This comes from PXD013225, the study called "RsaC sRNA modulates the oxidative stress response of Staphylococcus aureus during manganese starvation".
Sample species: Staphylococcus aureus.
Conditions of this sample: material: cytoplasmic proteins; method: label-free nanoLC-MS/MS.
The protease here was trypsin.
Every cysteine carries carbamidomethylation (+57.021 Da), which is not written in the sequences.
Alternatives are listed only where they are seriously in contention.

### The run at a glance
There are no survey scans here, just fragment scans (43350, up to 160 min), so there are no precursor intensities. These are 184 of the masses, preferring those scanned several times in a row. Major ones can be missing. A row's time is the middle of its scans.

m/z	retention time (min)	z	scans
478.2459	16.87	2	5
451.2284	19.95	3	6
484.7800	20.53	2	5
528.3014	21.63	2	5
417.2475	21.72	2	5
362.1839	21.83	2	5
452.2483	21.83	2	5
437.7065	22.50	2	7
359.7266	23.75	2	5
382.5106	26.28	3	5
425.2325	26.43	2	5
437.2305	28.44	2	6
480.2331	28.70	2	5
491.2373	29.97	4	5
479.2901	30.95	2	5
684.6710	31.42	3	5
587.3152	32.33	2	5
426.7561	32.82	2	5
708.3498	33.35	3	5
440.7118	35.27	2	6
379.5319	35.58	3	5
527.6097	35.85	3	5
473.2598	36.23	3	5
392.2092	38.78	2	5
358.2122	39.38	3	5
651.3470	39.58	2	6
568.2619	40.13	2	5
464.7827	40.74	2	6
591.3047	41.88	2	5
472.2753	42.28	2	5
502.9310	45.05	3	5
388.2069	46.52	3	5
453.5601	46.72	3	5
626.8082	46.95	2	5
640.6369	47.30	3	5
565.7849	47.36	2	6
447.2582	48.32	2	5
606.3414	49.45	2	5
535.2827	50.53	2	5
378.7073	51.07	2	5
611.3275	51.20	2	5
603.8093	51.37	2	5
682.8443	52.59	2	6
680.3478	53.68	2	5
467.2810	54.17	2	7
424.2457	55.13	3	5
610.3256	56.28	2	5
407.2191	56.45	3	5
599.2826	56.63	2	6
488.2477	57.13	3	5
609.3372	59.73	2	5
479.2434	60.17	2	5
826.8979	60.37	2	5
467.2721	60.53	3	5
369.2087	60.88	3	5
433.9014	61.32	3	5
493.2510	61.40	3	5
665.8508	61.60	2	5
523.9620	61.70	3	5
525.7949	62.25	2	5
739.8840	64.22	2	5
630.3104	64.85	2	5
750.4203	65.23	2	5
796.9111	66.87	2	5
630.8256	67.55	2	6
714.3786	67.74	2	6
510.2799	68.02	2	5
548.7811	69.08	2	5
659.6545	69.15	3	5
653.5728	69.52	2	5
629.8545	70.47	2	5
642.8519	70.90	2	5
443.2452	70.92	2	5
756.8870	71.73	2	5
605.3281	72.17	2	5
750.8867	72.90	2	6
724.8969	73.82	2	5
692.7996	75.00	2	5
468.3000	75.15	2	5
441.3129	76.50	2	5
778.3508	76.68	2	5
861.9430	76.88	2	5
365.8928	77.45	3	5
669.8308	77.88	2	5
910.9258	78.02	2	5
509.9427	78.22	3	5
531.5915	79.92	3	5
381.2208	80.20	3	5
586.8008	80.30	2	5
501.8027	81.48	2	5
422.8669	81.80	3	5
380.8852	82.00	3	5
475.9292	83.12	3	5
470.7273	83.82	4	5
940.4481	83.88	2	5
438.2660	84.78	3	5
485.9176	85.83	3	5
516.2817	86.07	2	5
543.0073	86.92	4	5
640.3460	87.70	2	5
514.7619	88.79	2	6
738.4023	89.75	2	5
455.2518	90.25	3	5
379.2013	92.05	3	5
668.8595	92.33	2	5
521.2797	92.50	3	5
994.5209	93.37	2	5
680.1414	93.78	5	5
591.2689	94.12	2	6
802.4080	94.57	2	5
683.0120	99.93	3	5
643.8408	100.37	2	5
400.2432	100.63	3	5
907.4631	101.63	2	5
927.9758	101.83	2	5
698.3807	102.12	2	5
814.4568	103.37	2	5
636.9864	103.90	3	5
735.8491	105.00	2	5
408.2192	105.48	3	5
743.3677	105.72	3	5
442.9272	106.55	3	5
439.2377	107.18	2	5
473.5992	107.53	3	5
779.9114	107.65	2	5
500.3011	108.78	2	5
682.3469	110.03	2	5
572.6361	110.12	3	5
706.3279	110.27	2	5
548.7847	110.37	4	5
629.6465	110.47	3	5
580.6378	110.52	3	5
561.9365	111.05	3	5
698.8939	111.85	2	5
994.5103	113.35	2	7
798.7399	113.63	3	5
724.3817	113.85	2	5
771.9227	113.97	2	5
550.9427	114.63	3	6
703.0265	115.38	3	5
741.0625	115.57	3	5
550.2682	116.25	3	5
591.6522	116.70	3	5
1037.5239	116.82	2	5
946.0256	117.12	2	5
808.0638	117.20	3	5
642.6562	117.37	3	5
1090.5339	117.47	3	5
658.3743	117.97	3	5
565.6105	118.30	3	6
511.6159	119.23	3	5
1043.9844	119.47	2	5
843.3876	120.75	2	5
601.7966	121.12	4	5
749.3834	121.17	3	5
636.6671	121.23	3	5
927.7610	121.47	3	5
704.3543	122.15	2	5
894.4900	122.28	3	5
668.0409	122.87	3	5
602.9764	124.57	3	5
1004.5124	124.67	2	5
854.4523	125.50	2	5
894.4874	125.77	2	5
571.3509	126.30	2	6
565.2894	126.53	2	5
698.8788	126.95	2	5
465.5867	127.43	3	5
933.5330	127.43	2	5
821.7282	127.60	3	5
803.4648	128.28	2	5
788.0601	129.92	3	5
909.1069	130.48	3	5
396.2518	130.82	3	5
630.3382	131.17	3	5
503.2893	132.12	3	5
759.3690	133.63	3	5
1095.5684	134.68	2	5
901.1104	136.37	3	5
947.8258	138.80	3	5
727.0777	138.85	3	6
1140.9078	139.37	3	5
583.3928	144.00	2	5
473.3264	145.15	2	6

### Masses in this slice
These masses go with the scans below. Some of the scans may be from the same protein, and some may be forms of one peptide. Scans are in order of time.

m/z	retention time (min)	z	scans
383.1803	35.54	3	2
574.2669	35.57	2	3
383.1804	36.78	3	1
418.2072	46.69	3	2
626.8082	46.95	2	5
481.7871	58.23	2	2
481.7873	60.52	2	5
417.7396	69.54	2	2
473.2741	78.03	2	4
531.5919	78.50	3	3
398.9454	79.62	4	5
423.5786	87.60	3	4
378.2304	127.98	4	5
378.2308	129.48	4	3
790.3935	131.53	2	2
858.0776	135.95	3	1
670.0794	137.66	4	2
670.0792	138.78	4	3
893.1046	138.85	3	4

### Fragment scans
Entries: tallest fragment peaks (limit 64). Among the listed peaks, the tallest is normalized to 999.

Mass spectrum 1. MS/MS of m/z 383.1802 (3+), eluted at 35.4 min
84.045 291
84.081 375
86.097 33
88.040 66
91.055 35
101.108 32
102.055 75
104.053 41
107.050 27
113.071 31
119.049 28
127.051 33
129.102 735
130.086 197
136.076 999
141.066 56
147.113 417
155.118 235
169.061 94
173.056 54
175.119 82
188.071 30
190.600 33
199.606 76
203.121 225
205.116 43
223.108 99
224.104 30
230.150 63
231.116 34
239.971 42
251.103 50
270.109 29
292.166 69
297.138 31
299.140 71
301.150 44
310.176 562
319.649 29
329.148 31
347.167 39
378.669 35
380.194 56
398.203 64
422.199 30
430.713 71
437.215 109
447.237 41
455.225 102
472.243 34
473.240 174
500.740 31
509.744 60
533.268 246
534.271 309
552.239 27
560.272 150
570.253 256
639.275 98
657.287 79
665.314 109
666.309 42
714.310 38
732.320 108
Potential peptides: {"EGTKGDSYYK": 0.99}
Peak labels:
84.045 immonium E-H2O
84.081 immonium K-NH3
88.040 immonium D
101.108 immonium K
102.055 a1
129.102 y1-H2O
130.086 y1-NH3
136.076 immonium Y
147.113 y1
169.061 b2-H2O
173.056 internal GD
199.606 b4-H2O++
223.108 internal SY-CO
230.150 internal TK
251.103 internal SY
270.109 b3-H2O
292.166 y2-H2O
301.150 internal KGD
310.176 y2
329.148 b7-H2O++
398.203 b4-H2O
422.199 y7-NH3++
430.713 y7++
455.225 b5-H2O
473.240 b5
500.740 y9-H2O++
509.744 y9++
560.272 y4
570.253 b6-H2O
657.287 b7-H2O
714.310 y6-H2O
732.320 y6

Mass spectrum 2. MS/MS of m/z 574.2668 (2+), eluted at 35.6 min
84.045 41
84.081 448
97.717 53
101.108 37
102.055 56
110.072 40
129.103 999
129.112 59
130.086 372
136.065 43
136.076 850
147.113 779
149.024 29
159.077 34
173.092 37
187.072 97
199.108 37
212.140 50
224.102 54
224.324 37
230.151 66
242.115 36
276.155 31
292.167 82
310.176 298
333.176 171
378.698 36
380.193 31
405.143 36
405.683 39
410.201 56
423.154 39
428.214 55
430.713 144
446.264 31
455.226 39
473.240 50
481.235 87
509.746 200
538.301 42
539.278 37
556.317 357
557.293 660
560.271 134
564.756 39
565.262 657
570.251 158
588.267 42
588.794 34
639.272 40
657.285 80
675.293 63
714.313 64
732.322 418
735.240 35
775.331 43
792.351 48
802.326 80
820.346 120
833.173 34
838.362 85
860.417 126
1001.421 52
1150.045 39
The same neutral mass as scan 1, at another charge and at about the same time. Shared peaks include scan 1's b5, y1, y2, y4, y6, y7++ and y9++.
Potential peptides: {"EGTKGDSYYK": 0.99}
Peak labels:
84.045 immonium E-H2O
84.081 immonium K-NH3
101.108 immonium K
102.055 a1
129.103 y1-H2O
130.086 y1-NH3
136.076 immonium Y
147.113 y1
159.077 a2
187.072 b2
212.140 internal TK-H2O
230.151 internal TK
292.167 y2-H2O
310.176 y2
423.154 internal GDSY
430.713 y7++
455.226 b5-H2O
473.240 b5
481.235 y8++
509.746 y9++
560.271 y4
565.262 precursor-H2O++
570.251 b6-H2O
588.267 b6
657.285 b7-H2O
675.293 b7
714.313 y6-H2O
732.322 y6
820.346 b8-H2O
838.362 b8
860.417 y7
1001.421 b9

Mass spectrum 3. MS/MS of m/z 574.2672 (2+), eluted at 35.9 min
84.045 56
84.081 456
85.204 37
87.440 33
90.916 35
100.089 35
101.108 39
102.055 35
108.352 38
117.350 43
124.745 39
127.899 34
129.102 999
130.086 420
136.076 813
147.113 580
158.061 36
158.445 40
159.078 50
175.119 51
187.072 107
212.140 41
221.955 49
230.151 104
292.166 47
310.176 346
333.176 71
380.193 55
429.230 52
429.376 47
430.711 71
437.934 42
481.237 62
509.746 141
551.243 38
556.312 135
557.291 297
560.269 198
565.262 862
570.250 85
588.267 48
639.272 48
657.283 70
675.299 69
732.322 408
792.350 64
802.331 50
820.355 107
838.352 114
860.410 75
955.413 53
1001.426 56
The same precursor as scan 2 and at about the same time. The peaks in common include scan 2's y1, y2, y4, y6, y7, y7++, y8++ and y9++.
Potential peptides: {"EGTKGDSYYK": 0.99}
Peak labels:
84.045 immonium E-H2O
84.081 immonium K-NH3
101.108 immonium K
102.055 a1
129.102 y1-H2O
130.086 y1-NH3
136.076 immonium Y
147.113 y1
159.078 a2
187.072 b2
212.140 internal TK-H2O
230.151 internal TK
292.166 y2-H2O
310.176 y2
430.711 y7++
481.237 y8++
509.746 y9++
560.269 y4
565.262 precursor-H2O++
570.250 b6-H2O
588.267 b6
657.283 b7-H2O
675.299 b7
732.322 y6
820.355 b8-H2O
838.352 b8
860.410 y7
1001.426 b9

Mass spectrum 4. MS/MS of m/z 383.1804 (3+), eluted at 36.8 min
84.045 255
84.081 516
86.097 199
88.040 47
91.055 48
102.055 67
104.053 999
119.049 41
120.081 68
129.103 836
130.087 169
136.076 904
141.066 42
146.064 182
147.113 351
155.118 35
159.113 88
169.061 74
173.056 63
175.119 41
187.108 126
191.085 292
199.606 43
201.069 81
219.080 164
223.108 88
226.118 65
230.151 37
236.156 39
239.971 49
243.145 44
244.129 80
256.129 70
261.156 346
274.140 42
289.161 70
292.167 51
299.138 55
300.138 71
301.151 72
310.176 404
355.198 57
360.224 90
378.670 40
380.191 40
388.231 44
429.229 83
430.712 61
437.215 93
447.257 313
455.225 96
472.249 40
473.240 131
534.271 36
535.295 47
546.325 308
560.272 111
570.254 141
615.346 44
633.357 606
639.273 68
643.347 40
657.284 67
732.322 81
Same neutral mass as scan 2, at another charge. Shared peaks include scan 2's b5, y1, y2, y4, y6 and y7++.
Potential peptides: {"EGTKGDSYYK": 0.99}
Peak labels:
84.045 immonium E-H2O
84.081 immonium K-NH3
88.040 immonium D
102.055 a1
129.103 y1-H2O
130.087 y1-NH3
136.076 immonium Y
147.113 y1
169.061 b2-H2O
199.606 b4-H2O++
292.167 y2-H2O
301.151 internal KGD
310.176 y2
430.712 y7++
455.225 b5-H2O
473.240 b5
560.272 y4
570.254 b6-H2O
657.284 b7-H2O
732.322 y6
Another precursor seems to contribute: MSVSVNK, 2+, precursor 382.70. Ions: b2 219.080, y2 261.156, y3 360.224, y4 447.257, y5 546.325, y6 633.357

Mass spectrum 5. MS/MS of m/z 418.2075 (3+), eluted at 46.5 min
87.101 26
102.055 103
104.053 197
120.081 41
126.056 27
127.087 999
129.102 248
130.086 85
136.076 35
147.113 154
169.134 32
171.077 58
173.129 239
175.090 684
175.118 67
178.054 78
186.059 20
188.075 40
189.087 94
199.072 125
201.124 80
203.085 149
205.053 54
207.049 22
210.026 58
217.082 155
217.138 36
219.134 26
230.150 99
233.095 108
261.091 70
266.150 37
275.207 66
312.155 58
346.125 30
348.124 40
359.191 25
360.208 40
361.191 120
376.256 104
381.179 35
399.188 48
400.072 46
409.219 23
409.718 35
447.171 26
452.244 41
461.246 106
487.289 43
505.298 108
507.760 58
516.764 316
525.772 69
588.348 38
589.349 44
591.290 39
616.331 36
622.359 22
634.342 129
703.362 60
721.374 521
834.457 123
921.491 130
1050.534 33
Potential peptides: {"AMESLSEETKK": 0.99}
Peak labels:
102.055 immonium E
104.053 immonium M
129.102 y1-H2O
130.086 y1-NH3
147.113 y1
173.129 internal SL-CO
175.090 a2
189.087 internal ES-CO
199.072 internal ES-H2O
201.124 internal SL
203.085 b2
217.082 internal ES
230.150 internal TK
233.095 internal ME-CO
261.091 internal ME
275.207 y2
346.125 internal SEE
348.124 internal MES
359.191 internal ETK
361.191 y6++
376.256 y3
409.219 y7-NH3++
447.171 internal SEET
452.244 y8-H2O++
461.246 y8++
487.289 y4-H2O
505.298 y4
516.764 y9-H2O++
525.772 y9++
591.290 y10++
616.331 y5-H2O
634.342 y5
703.362 y6-H2O
721.374 y6
834.457 y7
921.491 y8
1050.534 y9

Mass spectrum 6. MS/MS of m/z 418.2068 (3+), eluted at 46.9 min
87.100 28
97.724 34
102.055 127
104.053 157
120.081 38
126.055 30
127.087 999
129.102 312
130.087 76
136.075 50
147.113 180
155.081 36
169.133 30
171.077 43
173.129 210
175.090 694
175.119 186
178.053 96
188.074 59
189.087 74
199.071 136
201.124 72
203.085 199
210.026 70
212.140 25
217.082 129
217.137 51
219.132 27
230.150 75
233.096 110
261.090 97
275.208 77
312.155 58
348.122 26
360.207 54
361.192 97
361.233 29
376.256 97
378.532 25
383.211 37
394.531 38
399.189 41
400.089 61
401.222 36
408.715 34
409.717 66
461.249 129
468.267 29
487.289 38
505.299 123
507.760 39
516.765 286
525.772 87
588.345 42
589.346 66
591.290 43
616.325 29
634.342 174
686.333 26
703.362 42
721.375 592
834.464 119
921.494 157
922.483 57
Same precursor as scan 5 and at about the same time. The peaks in common include scan 5's y5, y6, y6++, y7, y8, y8++, y9++ and y10++.
Potential peptides: {"AMESLSEETKK": 0.99}
Peak labels:
102.055 immonium E
104.053 immonium M
129.102 y1-H2O
130.087 y1-NH3
147.113 y1
173.129 internal SL-CO
175.090 a2
189.087 internal ES-CO
199.071 internal ES-H2O
201.124 internal SL
203.085 b2
212.140 internal TK-H2O
217.082 internal ES
230.150 internal TK
233.096 internal ME-CO
261.090 internal ME
275.208 y2
348.122 internal MES
361.192 y6++
376.256 y3
394.531 y10+++
461.249 y8++
487.289 y4-H2O
505.299 y4
516.765 y9-H2O++
525.772 y9++
591.290 y10++
616.325 y5-H2O
634.342 y5
703.362 y6-H2O
721.375 y6
834.464 y7
921.494 y8

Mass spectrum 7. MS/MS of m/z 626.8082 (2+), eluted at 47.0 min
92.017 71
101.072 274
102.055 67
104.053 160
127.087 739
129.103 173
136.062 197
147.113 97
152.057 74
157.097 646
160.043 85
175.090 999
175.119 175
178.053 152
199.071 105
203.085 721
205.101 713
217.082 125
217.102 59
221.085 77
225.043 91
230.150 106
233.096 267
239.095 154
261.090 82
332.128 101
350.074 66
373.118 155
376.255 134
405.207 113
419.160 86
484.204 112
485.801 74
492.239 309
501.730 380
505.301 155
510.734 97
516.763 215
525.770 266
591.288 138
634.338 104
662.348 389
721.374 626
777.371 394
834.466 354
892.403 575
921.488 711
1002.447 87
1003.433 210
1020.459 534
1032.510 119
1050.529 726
The same neutral mass as scan 5, in a different charge state and at about the same time. Shared peaks include that scan's y4, y5, y6, y7, y8, y9, y9++ and y10++.
Potential peptides: {"AMESLSEETKK": 0.99}
Peak labels:
102.055 immonium E
104.053 immonium M
129.103 y1-H2O
147.113 y1
175.090 a2
199.071 internal ES-H2O
203.085 b2
217.082 internal ES
230.150 internal TK
233.096 internal ME-CO
261.090 internal ME
332.128 b3
376.255 y3
419.160 b4
505.301 y4
516.763 y9-H2O++
525.770 y9++
591.288 y10++
634.338 y5
721.374 y6
834.466 y7
921.488 y8
1032.510 y9-H2O
1050.529 y9

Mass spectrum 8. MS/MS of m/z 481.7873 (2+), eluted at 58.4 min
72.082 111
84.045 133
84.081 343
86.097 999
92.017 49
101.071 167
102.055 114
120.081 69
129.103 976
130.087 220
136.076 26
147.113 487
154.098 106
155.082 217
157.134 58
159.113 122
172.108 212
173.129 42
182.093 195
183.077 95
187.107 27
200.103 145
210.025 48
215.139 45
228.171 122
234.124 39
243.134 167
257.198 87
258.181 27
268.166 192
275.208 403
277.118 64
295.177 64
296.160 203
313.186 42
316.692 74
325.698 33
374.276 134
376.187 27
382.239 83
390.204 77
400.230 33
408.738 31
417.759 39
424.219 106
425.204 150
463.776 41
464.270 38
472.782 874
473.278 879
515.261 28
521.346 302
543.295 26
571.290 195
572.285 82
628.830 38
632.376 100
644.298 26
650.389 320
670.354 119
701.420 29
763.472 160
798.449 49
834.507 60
Potential peptides: {"QAIEFVKK": 0.99}
Peak labels:
72.082 immonium V
84.045 immonium E-H2O
84.081 immonium K-NH3
86.097 immonium L/I
101.071 a1
102.055 immonium E
120.081 immonium F
129.103 y1-H2O
130.087 y1-NH3
147.113 y1
172.108 a2
182.093 b2-H2O
183.077 b2-NH3
200.103 b2
215.139 internal IE-CO
228.171 internal VK
243.134 internal IE
257.198 y2-H2O
258.181 y2-NH3
275.208 y2
277.118 internal EF
295.177 b3-H2O
296.160 b3-NH3
313.186 b3
316.692 y5-H2O++
325.698 y5++
374.276 y3
376.187 internal EFV
382.239 y6++
390.204 internal IEF
408.738 b7++
417.759 y7++
424.219 b4-H2O
425.204 b4-NH3
472.782 precursor-H2O++
473.278 precursor-NH3++
521.346 y4
571.290 b5-H2O
632.376 y5-H2O
650.389 y5
670.354 b6-H2O
763.472 y6
798.449 b7-H2O
834.507 y7

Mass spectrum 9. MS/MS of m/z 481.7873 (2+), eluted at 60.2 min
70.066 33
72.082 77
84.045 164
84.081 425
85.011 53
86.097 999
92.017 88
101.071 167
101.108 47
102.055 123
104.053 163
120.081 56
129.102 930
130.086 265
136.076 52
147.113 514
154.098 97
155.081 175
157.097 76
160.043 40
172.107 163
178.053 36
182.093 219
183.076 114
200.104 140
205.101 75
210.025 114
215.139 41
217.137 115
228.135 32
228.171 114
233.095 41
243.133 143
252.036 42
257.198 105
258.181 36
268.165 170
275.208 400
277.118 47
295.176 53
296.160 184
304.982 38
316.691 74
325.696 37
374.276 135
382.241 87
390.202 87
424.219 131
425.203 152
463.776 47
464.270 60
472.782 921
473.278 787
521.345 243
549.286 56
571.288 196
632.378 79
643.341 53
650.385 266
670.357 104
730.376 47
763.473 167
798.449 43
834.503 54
Same precursor as scan 8, but 2 min later. The peaks in common include scan 8's y2, y3, y4, y5, y5++, y6, y6++ and y7.
Potential peptides: {"QAIEFVKK": 0.99}
Peak labels:
72.082 immonium V
84.045 immonium E-H2O
84.081 immonium K-NH3
86.097 immonium L/I
101.071 a1
101.108 immonium K
102.055 immonium E
120.081 immonium F
129.102 y1-H2O
130.086 y1-NH3
147.113 y1
172.107 a2
182.093 b2-H2O
183.076 b2-NH3
200.104 b2
215.139 internal IE-CO
228.171 internal VK
243.133 internal IE
257.198 y2-H2O
258.181 y2-NH3
275.208 y2
277.118 internal EF
295.176 b3-H2O
296.160 b3-NH3
316.691 y5-H2O++
325.696 y5++
374.276 y3
382.241 y6++
390.202 internal IEF
424.219 b4-H2O
425.203 b4-NH3
472.782 precursor-H2O++
473.278 precursor-NH3++
521.345 y4
571.288 b5-H2O
632.378 y5-H2O
650.385 y5
670.357 b6-H2O
763.473 y6
798.449 b7-H2O
834.503 y7

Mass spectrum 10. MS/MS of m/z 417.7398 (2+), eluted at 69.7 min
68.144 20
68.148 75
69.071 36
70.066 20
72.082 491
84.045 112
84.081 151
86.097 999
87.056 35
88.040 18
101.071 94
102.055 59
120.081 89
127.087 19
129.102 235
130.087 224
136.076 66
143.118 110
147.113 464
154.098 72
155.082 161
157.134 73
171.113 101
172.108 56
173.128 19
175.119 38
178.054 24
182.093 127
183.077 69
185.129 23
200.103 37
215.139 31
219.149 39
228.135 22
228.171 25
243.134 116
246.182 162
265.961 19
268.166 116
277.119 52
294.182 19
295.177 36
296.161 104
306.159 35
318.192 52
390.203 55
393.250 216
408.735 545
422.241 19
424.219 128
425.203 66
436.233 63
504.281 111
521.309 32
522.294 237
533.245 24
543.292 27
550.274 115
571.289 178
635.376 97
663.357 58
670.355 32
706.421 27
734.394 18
Against scan 8, this peptide measures about 128.10 Da lighter. The peaks in common include that scan's b2 and y1. Shifted by that mass, divided by the ion's charge: scan 8's y3 to 246.182 (y2 here), y4 to 393.250 (y3 here), y5 to 522.294 (y4 here), y6 to 635.376 (y5 here), y6++ to 318.192 (y5++ here).
Potential peptides: {"QAIEFVK": 0.99}
Peak labels:
72.082 immonium V
84.045 immonium E-H2O
84.081 immonium K-NH3
86.097 immonium L/I
101.071 a1
102.055 immonium E
120.081 immonium F
129.102 y1-H2O
130.087 y1-NH3
147.113 y1
157.134 internal AI-CO
172.108 a2
182.093 b2-H2O
183.077 b2-NH3
185.129 internal AI
200.103 b2
215.139 internal IE-CO
228.171 y2-H2O
243.134 internal IE
246.182 y2
277.119 internal EF
295.177 b3-H2O
296.161 b3-NH3
318.192 y5++
390.203 internal IEF
393.250 y3
408.735 precursor-H2O++
424.219 b4-H2O
425.203 b4-NH3
504.281 y4-H2O
522.294 y4
571.289 b5-H2O
635.376 y5
670.355 b6-H2O
706.421 y6

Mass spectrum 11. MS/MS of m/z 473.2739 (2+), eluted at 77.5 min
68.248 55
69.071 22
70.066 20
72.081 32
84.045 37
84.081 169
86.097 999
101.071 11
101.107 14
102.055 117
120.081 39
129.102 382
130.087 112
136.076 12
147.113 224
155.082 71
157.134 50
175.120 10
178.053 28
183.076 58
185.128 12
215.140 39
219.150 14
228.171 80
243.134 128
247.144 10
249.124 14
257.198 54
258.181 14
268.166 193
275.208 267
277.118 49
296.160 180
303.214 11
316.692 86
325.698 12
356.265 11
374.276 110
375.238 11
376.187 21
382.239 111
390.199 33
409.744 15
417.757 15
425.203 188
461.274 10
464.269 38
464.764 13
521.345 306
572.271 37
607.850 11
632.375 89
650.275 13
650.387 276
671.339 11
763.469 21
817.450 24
Compared with scan 8, the neutral mass is about 17.03 Da lighter. Shared peaks include scan 8's y2, y3, y4, y5, y5++, y6, y6++ and y7++. Moved by the same mass: that scan's b2 to 183.076, b3 to 296.160.
Potential peptides: {"[-17.0265]-QAIEFVKK": 0.99}
Peak labels:
72.081 immonium V
84.045 a1
84.081 immonium K-NH3
86.097 immonium L/I
101.071 immonium Q
101.107 immonium K
102.055 immonium E
120.081 immonium F
129.102 y1-H2O
130.087 y1-NH3
147.113 y1
155.082 a2
157.134 internal AI-CO
183.076 b2
185.128 internal AI
215.140 internal IE-CO
219.150 internal FV-CO
228.171 internal VK
243.134 internal IE
247.144 internal FV
249.124 internal EF-CO
257.198 y2-H2O
258.181 y2-NH3
268.166 a3
275.208 y2
277.118 internal EF
296.160 b3
316.692 y5-H2O++
325.698 y5++
356.265 y3-H2O
374.276 y3
375.238 internal FVK
376.187 internal EFV
382.239 y6++
390.199 internal IEF
417.757 y7++
425.203 b4
464.269 precursor-H2O++
464.764 precursor-NH3++
521.345 y4
572.271 b5
632.375 y5-H2O
650.387 y5
671.339 b6
763.469 y6

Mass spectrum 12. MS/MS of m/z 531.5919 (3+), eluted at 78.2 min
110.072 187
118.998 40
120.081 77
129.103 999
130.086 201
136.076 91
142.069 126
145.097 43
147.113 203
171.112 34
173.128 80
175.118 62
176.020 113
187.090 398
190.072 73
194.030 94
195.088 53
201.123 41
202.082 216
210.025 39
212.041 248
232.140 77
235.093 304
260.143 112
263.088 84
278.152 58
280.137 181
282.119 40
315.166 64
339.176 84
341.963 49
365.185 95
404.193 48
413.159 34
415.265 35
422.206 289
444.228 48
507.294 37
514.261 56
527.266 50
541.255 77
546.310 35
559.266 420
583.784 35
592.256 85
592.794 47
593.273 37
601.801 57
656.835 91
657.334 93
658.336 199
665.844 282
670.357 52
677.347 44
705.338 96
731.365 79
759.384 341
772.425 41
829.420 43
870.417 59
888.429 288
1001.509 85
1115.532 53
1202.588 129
Potential peptides: {"MMKSNIETVHGSMK": 0.99}
Peak labels:
110.072 immonium H
129.103 y1-H2O
130.086 y1-NH3
147.113 y1
173.128 internal TV-CO
187.090 b3-H2O++
195.088 internal HG
201.123 internal TV
202.082 internal SN
235.093 a2
260.143 y2-H2O
263.088 b2
278.152 y2
280.137 y5++
282.119 internal HGS
315.166 internal SNI
365.185 y3
404.193 y4-H2O
413.159 internal HGSM
422.206 y4
444.228 y12+++
541.255 y5-H2O
559.266 y5
592.256 b5
592.794 y11-H2O++
601.801 y11++
656.835 y12-H2O++
657.334 y12-NH3++
658.336 y6
665.844 y12++
677.347 a6
705.338 b6
731.365 y13++
759.384 y7
870.417 y8-H2O
888.429 y8
1001.509 y9
1202.588 y11

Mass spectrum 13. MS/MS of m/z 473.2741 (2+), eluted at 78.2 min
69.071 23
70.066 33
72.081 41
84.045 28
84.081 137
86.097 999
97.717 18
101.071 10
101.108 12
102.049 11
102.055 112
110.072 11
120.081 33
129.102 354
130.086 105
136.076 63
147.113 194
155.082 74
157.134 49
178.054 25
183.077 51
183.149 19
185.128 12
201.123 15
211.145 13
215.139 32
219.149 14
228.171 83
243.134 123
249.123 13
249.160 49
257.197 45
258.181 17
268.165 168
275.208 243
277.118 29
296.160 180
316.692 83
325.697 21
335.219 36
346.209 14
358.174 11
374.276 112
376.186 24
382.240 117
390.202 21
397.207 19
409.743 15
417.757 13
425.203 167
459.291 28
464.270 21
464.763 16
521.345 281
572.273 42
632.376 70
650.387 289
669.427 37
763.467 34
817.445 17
The same precursor as scan 11. Shared peaks include that scan's y2, y3, y4, y5, y5++, y6, y6++ and y7++.
Potential peptides: {"[-17.0265]-QAIEFVKK": 0.99}
Peak labels:
72.081 immonium V
84.045 a1
84.081 immonium K-NH3
86.097 immonium L/I
101.071 immonium Q
101.108 immonium K
102.055 immonium E
120.081 immonium F
129.102 y1-H2O
130.086 y1-NH3
147.113 y1
155.082 a2
157.134 internal AI-CO
183.077 b2
185.128 internal AI
215.139 internal IE-CO
228.171 internal VK
243.134 internal IE
249.123 internal EF-CO
257.197 y2-H2O
258.181 y2-NH3
268.165 a3
275.208 y2
277.118 internal EF
296.160 b3
316.692 y5-H2O++
325.697 y5++
358.174 internal EFV-H2O
374.276 y3
376.186 internal EFV
382.240 y6++
390.202 internal IEF
397.207 a4
417.757 y7++
425.203 b4
464.270 precursor-H2O++
464.763 precursor-NH3++
521.345 y4
572.273 b5
632.376 y5-H2O
650.387 y5
763.467 y6

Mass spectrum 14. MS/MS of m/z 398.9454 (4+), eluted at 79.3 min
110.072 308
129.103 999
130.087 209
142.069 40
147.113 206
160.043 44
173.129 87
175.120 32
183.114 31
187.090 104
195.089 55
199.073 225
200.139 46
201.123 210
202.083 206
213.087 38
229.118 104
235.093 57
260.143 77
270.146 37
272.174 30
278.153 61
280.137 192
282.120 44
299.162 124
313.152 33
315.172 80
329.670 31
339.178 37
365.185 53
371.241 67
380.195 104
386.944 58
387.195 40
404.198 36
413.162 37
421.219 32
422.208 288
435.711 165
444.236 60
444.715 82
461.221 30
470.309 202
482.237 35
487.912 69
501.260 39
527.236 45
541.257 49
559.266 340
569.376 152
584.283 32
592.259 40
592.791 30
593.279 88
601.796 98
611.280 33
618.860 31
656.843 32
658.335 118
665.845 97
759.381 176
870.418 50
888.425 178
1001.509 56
The same neutral mass as scan 12, at another charge. The peaks in common include scan 12's y5++, y6, y7, y8, y9, y11++, y12++ and y12+++.
Potential peptides: {"MMKSNIETVHGSMK": 0.99}
Peak labels:
110.072 immonium H
129.103 y1-H2O
130.087 y1-NH3
147.113 y1
173.129 internal TV-CO
183.114 internal TV-H2O
195.089 internal HG
201.123 internal TV
202.083 internal SN
235.093 a2
260.143 y2-H2O
278.153 y2
280.137 y5++
282.120 internal HGS
329.670 y6++
365.185 y3
380.195 y7++
404.198 y4-H2O
413.162 internal HGSM
422.208 y4
435.711 y8-H2O++
444.236 y12+++
444.715 y8++
461.221 internal MKSN
487.912 y13+++
501.260 y9++
541.257 y5-H2O
559.266 y5
592.259 b5
592.791 y11-H2O++
593.279 y11-NH3++
601.796 y11++
656.843 y12-H2O++
658.335 y6
665.845 y12++
759.381 y7
870.418 y8-H2O
888.425 y8
1001.509 y9

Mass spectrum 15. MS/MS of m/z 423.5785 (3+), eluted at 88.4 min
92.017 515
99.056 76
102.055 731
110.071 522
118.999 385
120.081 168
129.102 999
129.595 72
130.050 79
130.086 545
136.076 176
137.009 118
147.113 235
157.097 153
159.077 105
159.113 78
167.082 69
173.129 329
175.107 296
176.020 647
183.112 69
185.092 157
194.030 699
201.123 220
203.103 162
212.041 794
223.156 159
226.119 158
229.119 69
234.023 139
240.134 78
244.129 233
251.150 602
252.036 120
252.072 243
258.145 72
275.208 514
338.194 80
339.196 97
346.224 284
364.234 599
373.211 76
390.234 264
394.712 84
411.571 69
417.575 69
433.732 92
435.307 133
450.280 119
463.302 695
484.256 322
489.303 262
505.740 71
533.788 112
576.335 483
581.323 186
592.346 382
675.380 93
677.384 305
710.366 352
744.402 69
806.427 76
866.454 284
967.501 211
Potential peptides: {"HLLVETSVDKK": 0.99}
Peak labels:
102.055 immonium E
110.071 immonium H
129.102 y1-H2O
129.595 y2-NH3++
130.086 y1-NH3
147.113 y1
223.156 a2
251.150 b2
275.208 y2
338.194 b6-H2O++
339.196 y6++
346.224 b3-H2O
364.234 b3
373.211 y3-NH3
390.234 y3
394.712 y7-H2O++
417.575 precursor-H2O+++
435.307 a4
463.302 b4
489.303 y4
576.335 y5
592.346 b5
675.380 b6-H2O
677.384 y6
806.427 y7

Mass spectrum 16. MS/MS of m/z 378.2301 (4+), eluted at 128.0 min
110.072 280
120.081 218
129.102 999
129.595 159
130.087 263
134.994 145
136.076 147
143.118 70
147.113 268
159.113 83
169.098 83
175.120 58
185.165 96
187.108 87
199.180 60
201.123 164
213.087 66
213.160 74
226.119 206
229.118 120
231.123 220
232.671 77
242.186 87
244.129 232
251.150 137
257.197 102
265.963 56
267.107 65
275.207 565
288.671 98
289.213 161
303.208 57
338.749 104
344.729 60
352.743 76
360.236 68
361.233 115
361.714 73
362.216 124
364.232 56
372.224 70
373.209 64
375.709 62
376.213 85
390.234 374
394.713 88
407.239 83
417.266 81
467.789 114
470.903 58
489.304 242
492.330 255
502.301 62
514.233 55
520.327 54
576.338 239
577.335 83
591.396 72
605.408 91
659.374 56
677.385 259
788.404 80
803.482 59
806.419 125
Relative to scan 15, the neutral mass is about 241.18 Da heavier. Shared peaks include that scan's y1, y2, y3, y4, y5, y6 and y7. Shifted by that mass: that scan's b2 to 492.330 (b4 here), b3 to 605.408 (b5 here).
Potential peptides: {"LKHLLVETSVDKK": 0.99}
Peak labels:
110.072 immonium H
129.102 y1-H2O
129.595 y2-NH3++
130.087 y1-NH3
147.113 y1
185.165 internal LV-CO
187.108 y3-NH3++
201.123 internal VE-CO
213.160 internal LV
229.118 internal VE
242.186 b2
244.129 internal DK
251.150 internal HL
257.197 y2-H2O
275.207 y2
288.671 y5++
303.208 b5++
352.743 b6++
361.233 b3-H2O
362.216 b3-NH3
364.232 internal HLL
372.224 y3-H2O
373.209 y3-NH3
390.234 y3
394.713 y7-H2O++
417.266 b7++
467.789 b8++
489.304 y4
492.330 b4
502.301 b9-H2O++
576.338 y5
605.408 b5
659.374 y6-H2O
677.385 y6
788.404 y7-H2O
806.419 y7

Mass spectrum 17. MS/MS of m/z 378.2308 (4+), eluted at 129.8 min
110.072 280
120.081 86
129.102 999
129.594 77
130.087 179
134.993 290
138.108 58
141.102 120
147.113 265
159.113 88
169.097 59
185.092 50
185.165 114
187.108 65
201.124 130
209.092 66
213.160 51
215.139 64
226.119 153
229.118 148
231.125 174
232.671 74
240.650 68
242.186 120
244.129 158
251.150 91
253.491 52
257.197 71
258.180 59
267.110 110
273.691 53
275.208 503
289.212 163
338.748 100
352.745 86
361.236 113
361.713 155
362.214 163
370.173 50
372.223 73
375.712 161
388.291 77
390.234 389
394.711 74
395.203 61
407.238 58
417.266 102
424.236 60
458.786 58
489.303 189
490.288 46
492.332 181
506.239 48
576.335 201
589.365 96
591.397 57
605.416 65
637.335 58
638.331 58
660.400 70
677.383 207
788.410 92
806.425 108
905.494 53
The same precursor as scan 16, but 2 min later. Recurring here: that scan's b7++, y1, y2, y3, y4, y5, y6 and y7.
Potential peptides: {"LKHLLVETSVDKK": 0.99}
Peak labels:
110.072 immonium H
129.102 y1-H2O
129.594 y2-NH3++
130.087 y1-NH3
138.108 y2++
147.113 y1
185.165 internal LV-CO
187.108 y3-NH3++
201.124 internal VE-CO
213.160 internal LV
229.118 internal VE
242.186 b2
244.129 internal DK
251.150 internal HL
257.197 y2-H2O
258.180 y2-NH3
275.208 y2
352.745 b6++
361.236 b3-H2O
372.223 y3-H2O
390.234 y3
394.711 y7-H2O++
395.203 y7-NH3++
417.266 b7++
458.786 b8-H2O++
489.303 y4
492.332 b4
576.335 y5
605.416 b5
677.383 y6
788.410 y7-H2O
806.425 y7
905.494 y8

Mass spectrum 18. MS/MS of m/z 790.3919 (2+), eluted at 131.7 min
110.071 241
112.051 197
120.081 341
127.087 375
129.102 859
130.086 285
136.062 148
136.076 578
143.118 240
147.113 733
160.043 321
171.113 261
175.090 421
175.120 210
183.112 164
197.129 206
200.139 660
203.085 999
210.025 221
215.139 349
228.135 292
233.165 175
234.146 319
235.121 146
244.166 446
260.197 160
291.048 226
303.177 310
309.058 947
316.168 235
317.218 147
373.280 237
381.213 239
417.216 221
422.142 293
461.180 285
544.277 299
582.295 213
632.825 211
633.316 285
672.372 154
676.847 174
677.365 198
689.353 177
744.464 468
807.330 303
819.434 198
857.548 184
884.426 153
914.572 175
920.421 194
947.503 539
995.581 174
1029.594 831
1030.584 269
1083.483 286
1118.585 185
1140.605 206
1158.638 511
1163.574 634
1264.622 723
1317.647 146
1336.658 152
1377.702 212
Potential peptides: {"AMITSEGAFKYFSK": 0.99}
Peak labels:
120.081 immonium F
129.102 y1-H2O
130.086 y1-NH3
136.076 immonium Y
147.113 y1
175.090 a2
203.085 b2
234.146 y2
316.168 b3
381.213 y3
417.216 b4
544.277 y4
582.295 y10++
672.372 y5
689.353 y12++
819.434 y6
947.503 y8
1163.574 y10
1264.622 y11
1377.702 y12

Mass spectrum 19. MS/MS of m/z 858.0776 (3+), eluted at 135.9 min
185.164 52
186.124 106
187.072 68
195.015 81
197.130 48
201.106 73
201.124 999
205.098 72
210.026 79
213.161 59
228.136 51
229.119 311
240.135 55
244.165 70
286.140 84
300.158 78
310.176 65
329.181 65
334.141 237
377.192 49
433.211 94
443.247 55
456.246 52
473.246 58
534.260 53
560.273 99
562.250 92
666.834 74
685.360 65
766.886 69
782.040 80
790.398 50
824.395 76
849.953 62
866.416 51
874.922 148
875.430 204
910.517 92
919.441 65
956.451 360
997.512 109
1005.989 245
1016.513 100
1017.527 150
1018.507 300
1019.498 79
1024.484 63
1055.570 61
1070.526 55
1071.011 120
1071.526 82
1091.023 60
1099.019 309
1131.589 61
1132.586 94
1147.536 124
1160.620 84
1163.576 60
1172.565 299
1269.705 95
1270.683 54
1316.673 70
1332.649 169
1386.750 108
Potential peptides: {"DIFGEVYTDSIGKEGTKGDSYYK": 0.99}
Peak labels:
186.124 internal GK
187.072 internal GE
201.124 a2
205.098 internal FG
229.119 b2
286.140 internal GEV
310.176 y2
334.141 internal FGE
433.211 b4
473.246 y3
534.260 a5
560.273 y4
562.250 b5
666.834 y12++
766.886 y14++
782.040 y21+++
824.395 b7
866.416 y16-NH3++
874.922 y16++
875.430 y16++ iso1
956.451 y17++
1005.989 y18++
1070.526 y19++
1099.019 y20++
1147.536 y10
1172.565 y21++
1332.649 y12

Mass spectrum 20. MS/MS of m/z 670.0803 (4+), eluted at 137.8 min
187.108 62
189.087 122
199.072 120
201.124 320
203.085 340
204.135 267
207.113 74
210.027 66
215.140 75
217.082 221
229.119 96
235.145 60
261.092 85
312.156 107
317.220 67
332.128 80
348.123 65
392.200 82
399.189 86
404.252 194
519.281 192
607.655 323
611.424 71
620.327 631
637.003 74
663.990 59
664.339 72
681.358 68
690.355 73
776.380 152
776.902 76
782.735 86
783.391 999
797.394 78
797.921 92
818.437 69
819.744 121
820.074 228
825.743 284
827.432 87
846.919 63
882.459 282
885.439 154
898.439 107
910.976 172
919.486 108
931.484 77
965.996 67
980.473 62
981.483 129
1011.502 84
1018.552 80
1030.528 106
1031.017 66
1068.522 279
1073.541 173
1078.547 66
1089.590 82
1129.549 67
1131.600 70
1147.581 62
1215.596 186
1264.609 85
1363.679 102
Potential peptides: {"AMESLSEETKKDIFGEVYTDSIGK": 0.99}
Peak labels:
187.108 y2-NH3
189.087 internal ES-CO
199.072 internal ES-H2O
201.124 internal SL
203.085 b2
204.135 y2
217.082 internal ES
229.119 internal DI
261.092 internal ME
317.220 y3
332.128 b3
348.123 internal MES
392.200 y7++
404.252 y4
519.281 y5
620.327 y6
782.735 y21+++
783.391 y7
825.743 y22+++
882.459 y8
898.439 b16++
1011.502 y9
1068.522 y10
1073.541 y19++
1215.596 y11

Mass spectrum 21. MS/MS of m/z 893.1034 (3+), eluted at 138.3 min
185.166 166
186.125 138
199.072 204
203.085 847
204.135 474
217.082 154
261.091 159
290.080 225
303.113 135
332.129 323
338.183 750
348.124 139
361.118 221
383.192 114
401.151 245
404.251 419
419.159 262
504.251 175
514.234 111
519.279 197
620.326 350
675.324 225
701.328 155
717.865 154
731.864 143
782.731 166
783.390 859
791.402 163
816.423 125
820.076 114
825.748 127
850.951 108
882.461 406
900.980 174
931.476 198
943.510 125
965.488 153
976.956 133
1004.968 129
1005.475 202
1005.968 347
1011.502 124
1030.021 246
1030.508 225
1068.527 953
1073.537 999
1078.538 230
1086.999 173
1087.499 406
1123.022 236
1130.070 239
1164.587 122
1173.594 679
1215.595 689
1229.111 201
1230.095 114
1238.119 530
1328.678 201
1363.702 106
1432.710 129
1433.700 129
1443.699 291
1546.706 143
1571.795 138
The same neutral mass as scan 20, at another charge and at about the same time. Recurring here: that scan's y7, y8, y9, y10, y11, y19++, y21+++ and y22+++.
Potential peptides: {"AMESLSEETKKDIFGEVYTDSIGK": 0.99}
Peak labels:
186.125 y2-H2O
199.072 internal ES-H2O
203.085 b2
204.135 y2
217.082 internal ES
261.091 internal ME
332.129 b3
348.124 internal MES
383.192 y7-H2O++
401.151 b4-H2O
404.251 y4
419.159 b4
514.234 b5-H2O
519.279 y5
620.326 y6
675.324 b12++
731.864 b13++
782.731 y21+++
783.390 y7
825.748 y22+++
882.461 y8
900.980 y16++
965.488 y17++
1011.502 y9
1030.021 y18++
1068.527 y10
1073.537 y19++
1130.070 y20++
1164.587 y21-H2O++
1173.594 y21++
1215.595 y11
1229.111 y22-H2O++
1238.119 y22++
1328.678 y12
1443.699 y13
1571.795 y14

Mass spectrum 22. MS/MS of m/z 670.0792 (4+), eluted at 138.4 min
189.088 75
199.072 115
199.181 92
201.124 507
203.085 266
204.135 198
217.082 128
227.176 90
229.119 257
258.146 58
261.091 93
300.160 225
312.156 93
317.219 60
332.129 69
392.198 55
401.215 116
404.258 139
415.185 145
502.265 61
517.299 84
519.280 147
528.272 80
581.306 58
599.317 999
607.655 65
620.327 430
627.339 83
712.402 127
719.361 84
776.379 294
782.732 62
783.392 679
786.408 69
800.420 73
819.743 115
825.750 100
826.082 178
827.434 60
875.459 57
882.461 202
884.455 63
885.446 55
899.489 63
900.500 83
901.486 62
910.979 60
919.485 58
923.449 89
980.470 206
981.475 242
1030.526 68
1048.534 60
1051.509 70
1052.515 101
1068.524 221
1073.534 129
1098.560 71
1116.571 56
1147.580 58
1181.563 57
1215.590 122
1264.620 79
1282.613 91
Same neutral mass as scan 21, in a different charge state and at about the same time. The peaks in common include scan 21's y6, y7, y8, y10, y11, y19++, y21+++ and y22+++.
Potential peptides: {"AMESLSEETKKDIFGEVYTDSIGK": 0.99}
Peak labels:
203.085 b2
204.135 y2
258.146 internal SIG
317.219 y3
332.129 b3
392.198 y7++
519.280 y5
620.327 y6
782.732 y21+++
783.392 y7
786.408 y14++
825.750 y22+++
826.082 y22+++ iso1
882.461 y8
1068.524 y10
1073.534 y19++
1215.590 y11

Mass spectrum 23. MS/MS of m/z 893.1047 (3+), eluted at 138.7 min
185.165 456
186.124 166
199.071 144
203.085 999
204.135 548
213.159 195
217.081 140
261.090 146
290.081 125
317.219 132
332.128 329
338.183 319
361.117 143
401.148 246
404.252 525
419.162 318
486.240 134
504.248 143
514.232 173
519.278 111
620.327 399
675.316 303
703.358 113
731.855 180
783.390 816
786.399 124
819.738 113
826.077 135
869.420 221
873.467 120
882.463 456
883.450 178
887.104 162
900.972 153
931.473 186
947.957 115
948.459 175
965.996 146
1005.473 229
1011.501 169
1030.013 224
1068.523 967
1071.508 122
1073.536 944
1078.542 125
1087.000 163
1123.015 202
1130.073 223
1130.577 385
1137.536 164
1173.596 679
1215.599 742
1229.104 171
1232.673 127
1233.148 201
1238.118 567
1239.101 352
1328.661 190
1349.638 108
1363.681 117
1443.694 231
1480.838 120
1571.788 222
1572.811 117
Same neutral mass as scan 20, in a different charge state. Recurring here: that scan's y5, y6, y7, y8, y9, y10, y11 and y19++.
Potential peptides: {"AMESLSEETKKDIFGEVYTDSIGK": 0.99}
Peak labels:
186.124 y2-H2O
199.071 internal ES-H2O
203.085 b2
204.135 y2
217.081 internal ES
261.090 internal ME
317.219 y3
332.128 b3
401.148 b4-H2O
404.252 y4
419.162 b4
514.232 b5-H2O
519.278 y5
620.327 y6
675.316 b12++
731.855 b13++
783.390 y7
786.399 y14++
869.420 y23+++
882.463 y8
887.104 precursor-H2O+++
900.972 y16++
947.957 b17++
948.459 b17++ iso1
1011.501 y9
1030.013 y18++
1068.523 y10
1071.508 b19-NH3++
1073.536 y19++
1130.073 y20++
1130.577 y20++ iso1
1137.536 b20++
1173.596 y21++
1215.599 y11
1229.104 y22-H2O++
1238.118 y22++
1328.661 y12
1349.638 b12
1443.694 y13
1571.788 y14

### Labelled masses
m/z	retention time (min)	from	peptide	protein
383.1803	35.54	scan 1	EGTKGDSYYK	mntC
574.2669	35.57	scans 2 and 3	EGTKGDSYYK	mntC
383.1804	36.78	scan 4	EGTKGDSYYK	mntC
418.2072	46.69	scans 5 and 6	AMESLSEETKK	mntC
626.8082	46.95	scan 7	AMESLSEETKK	mntC
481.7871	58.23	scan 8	QAIEFVKK	mntC
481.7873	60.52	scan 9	QAIEFVKK	mntC
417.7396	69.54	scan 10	QAIEFVK	mntC
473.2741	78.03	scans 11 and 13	[-17.0265]-QAIEFVKK	mntC
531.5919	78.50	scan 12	MMKSNIETVHGSMK	mntC
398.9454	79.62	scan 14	MMKSNIETVHGSMK	mntC
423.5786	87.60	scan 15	HLLVETSVDKK	mntC
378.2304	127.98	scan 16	LKHLLVETSVDKK	mntC
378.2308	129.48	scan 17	LKHLLVETSVDKK	mntC
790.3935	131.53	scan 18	AMITSEGAFKYFSK	mntC
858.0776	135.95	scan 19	DIFGEVYTDSIGKEGTKGDSYYK	mntC
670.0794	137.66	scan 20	AMESLSEETKKDIFGEVYTDSIGK	mntC
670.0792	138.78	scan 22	AMESLSEETKKDIFGEVYTDSIGK	mntC
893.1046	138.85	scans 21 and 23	AMESLSEETKKDIFGEVYTDSIGK	mntC

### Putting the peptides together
- Scans 1, 2, 3, 4, 5, 6, 7, 8, 9, 10, 11, 12, 13, 14, 15, 16, 17, 18, 19, 20, 21, 22 and 23: 10 peptides of MntC (mntC, Q8VQS9). These scans cover residues 204-217, 242-249 and 252-312 of its 312 residues.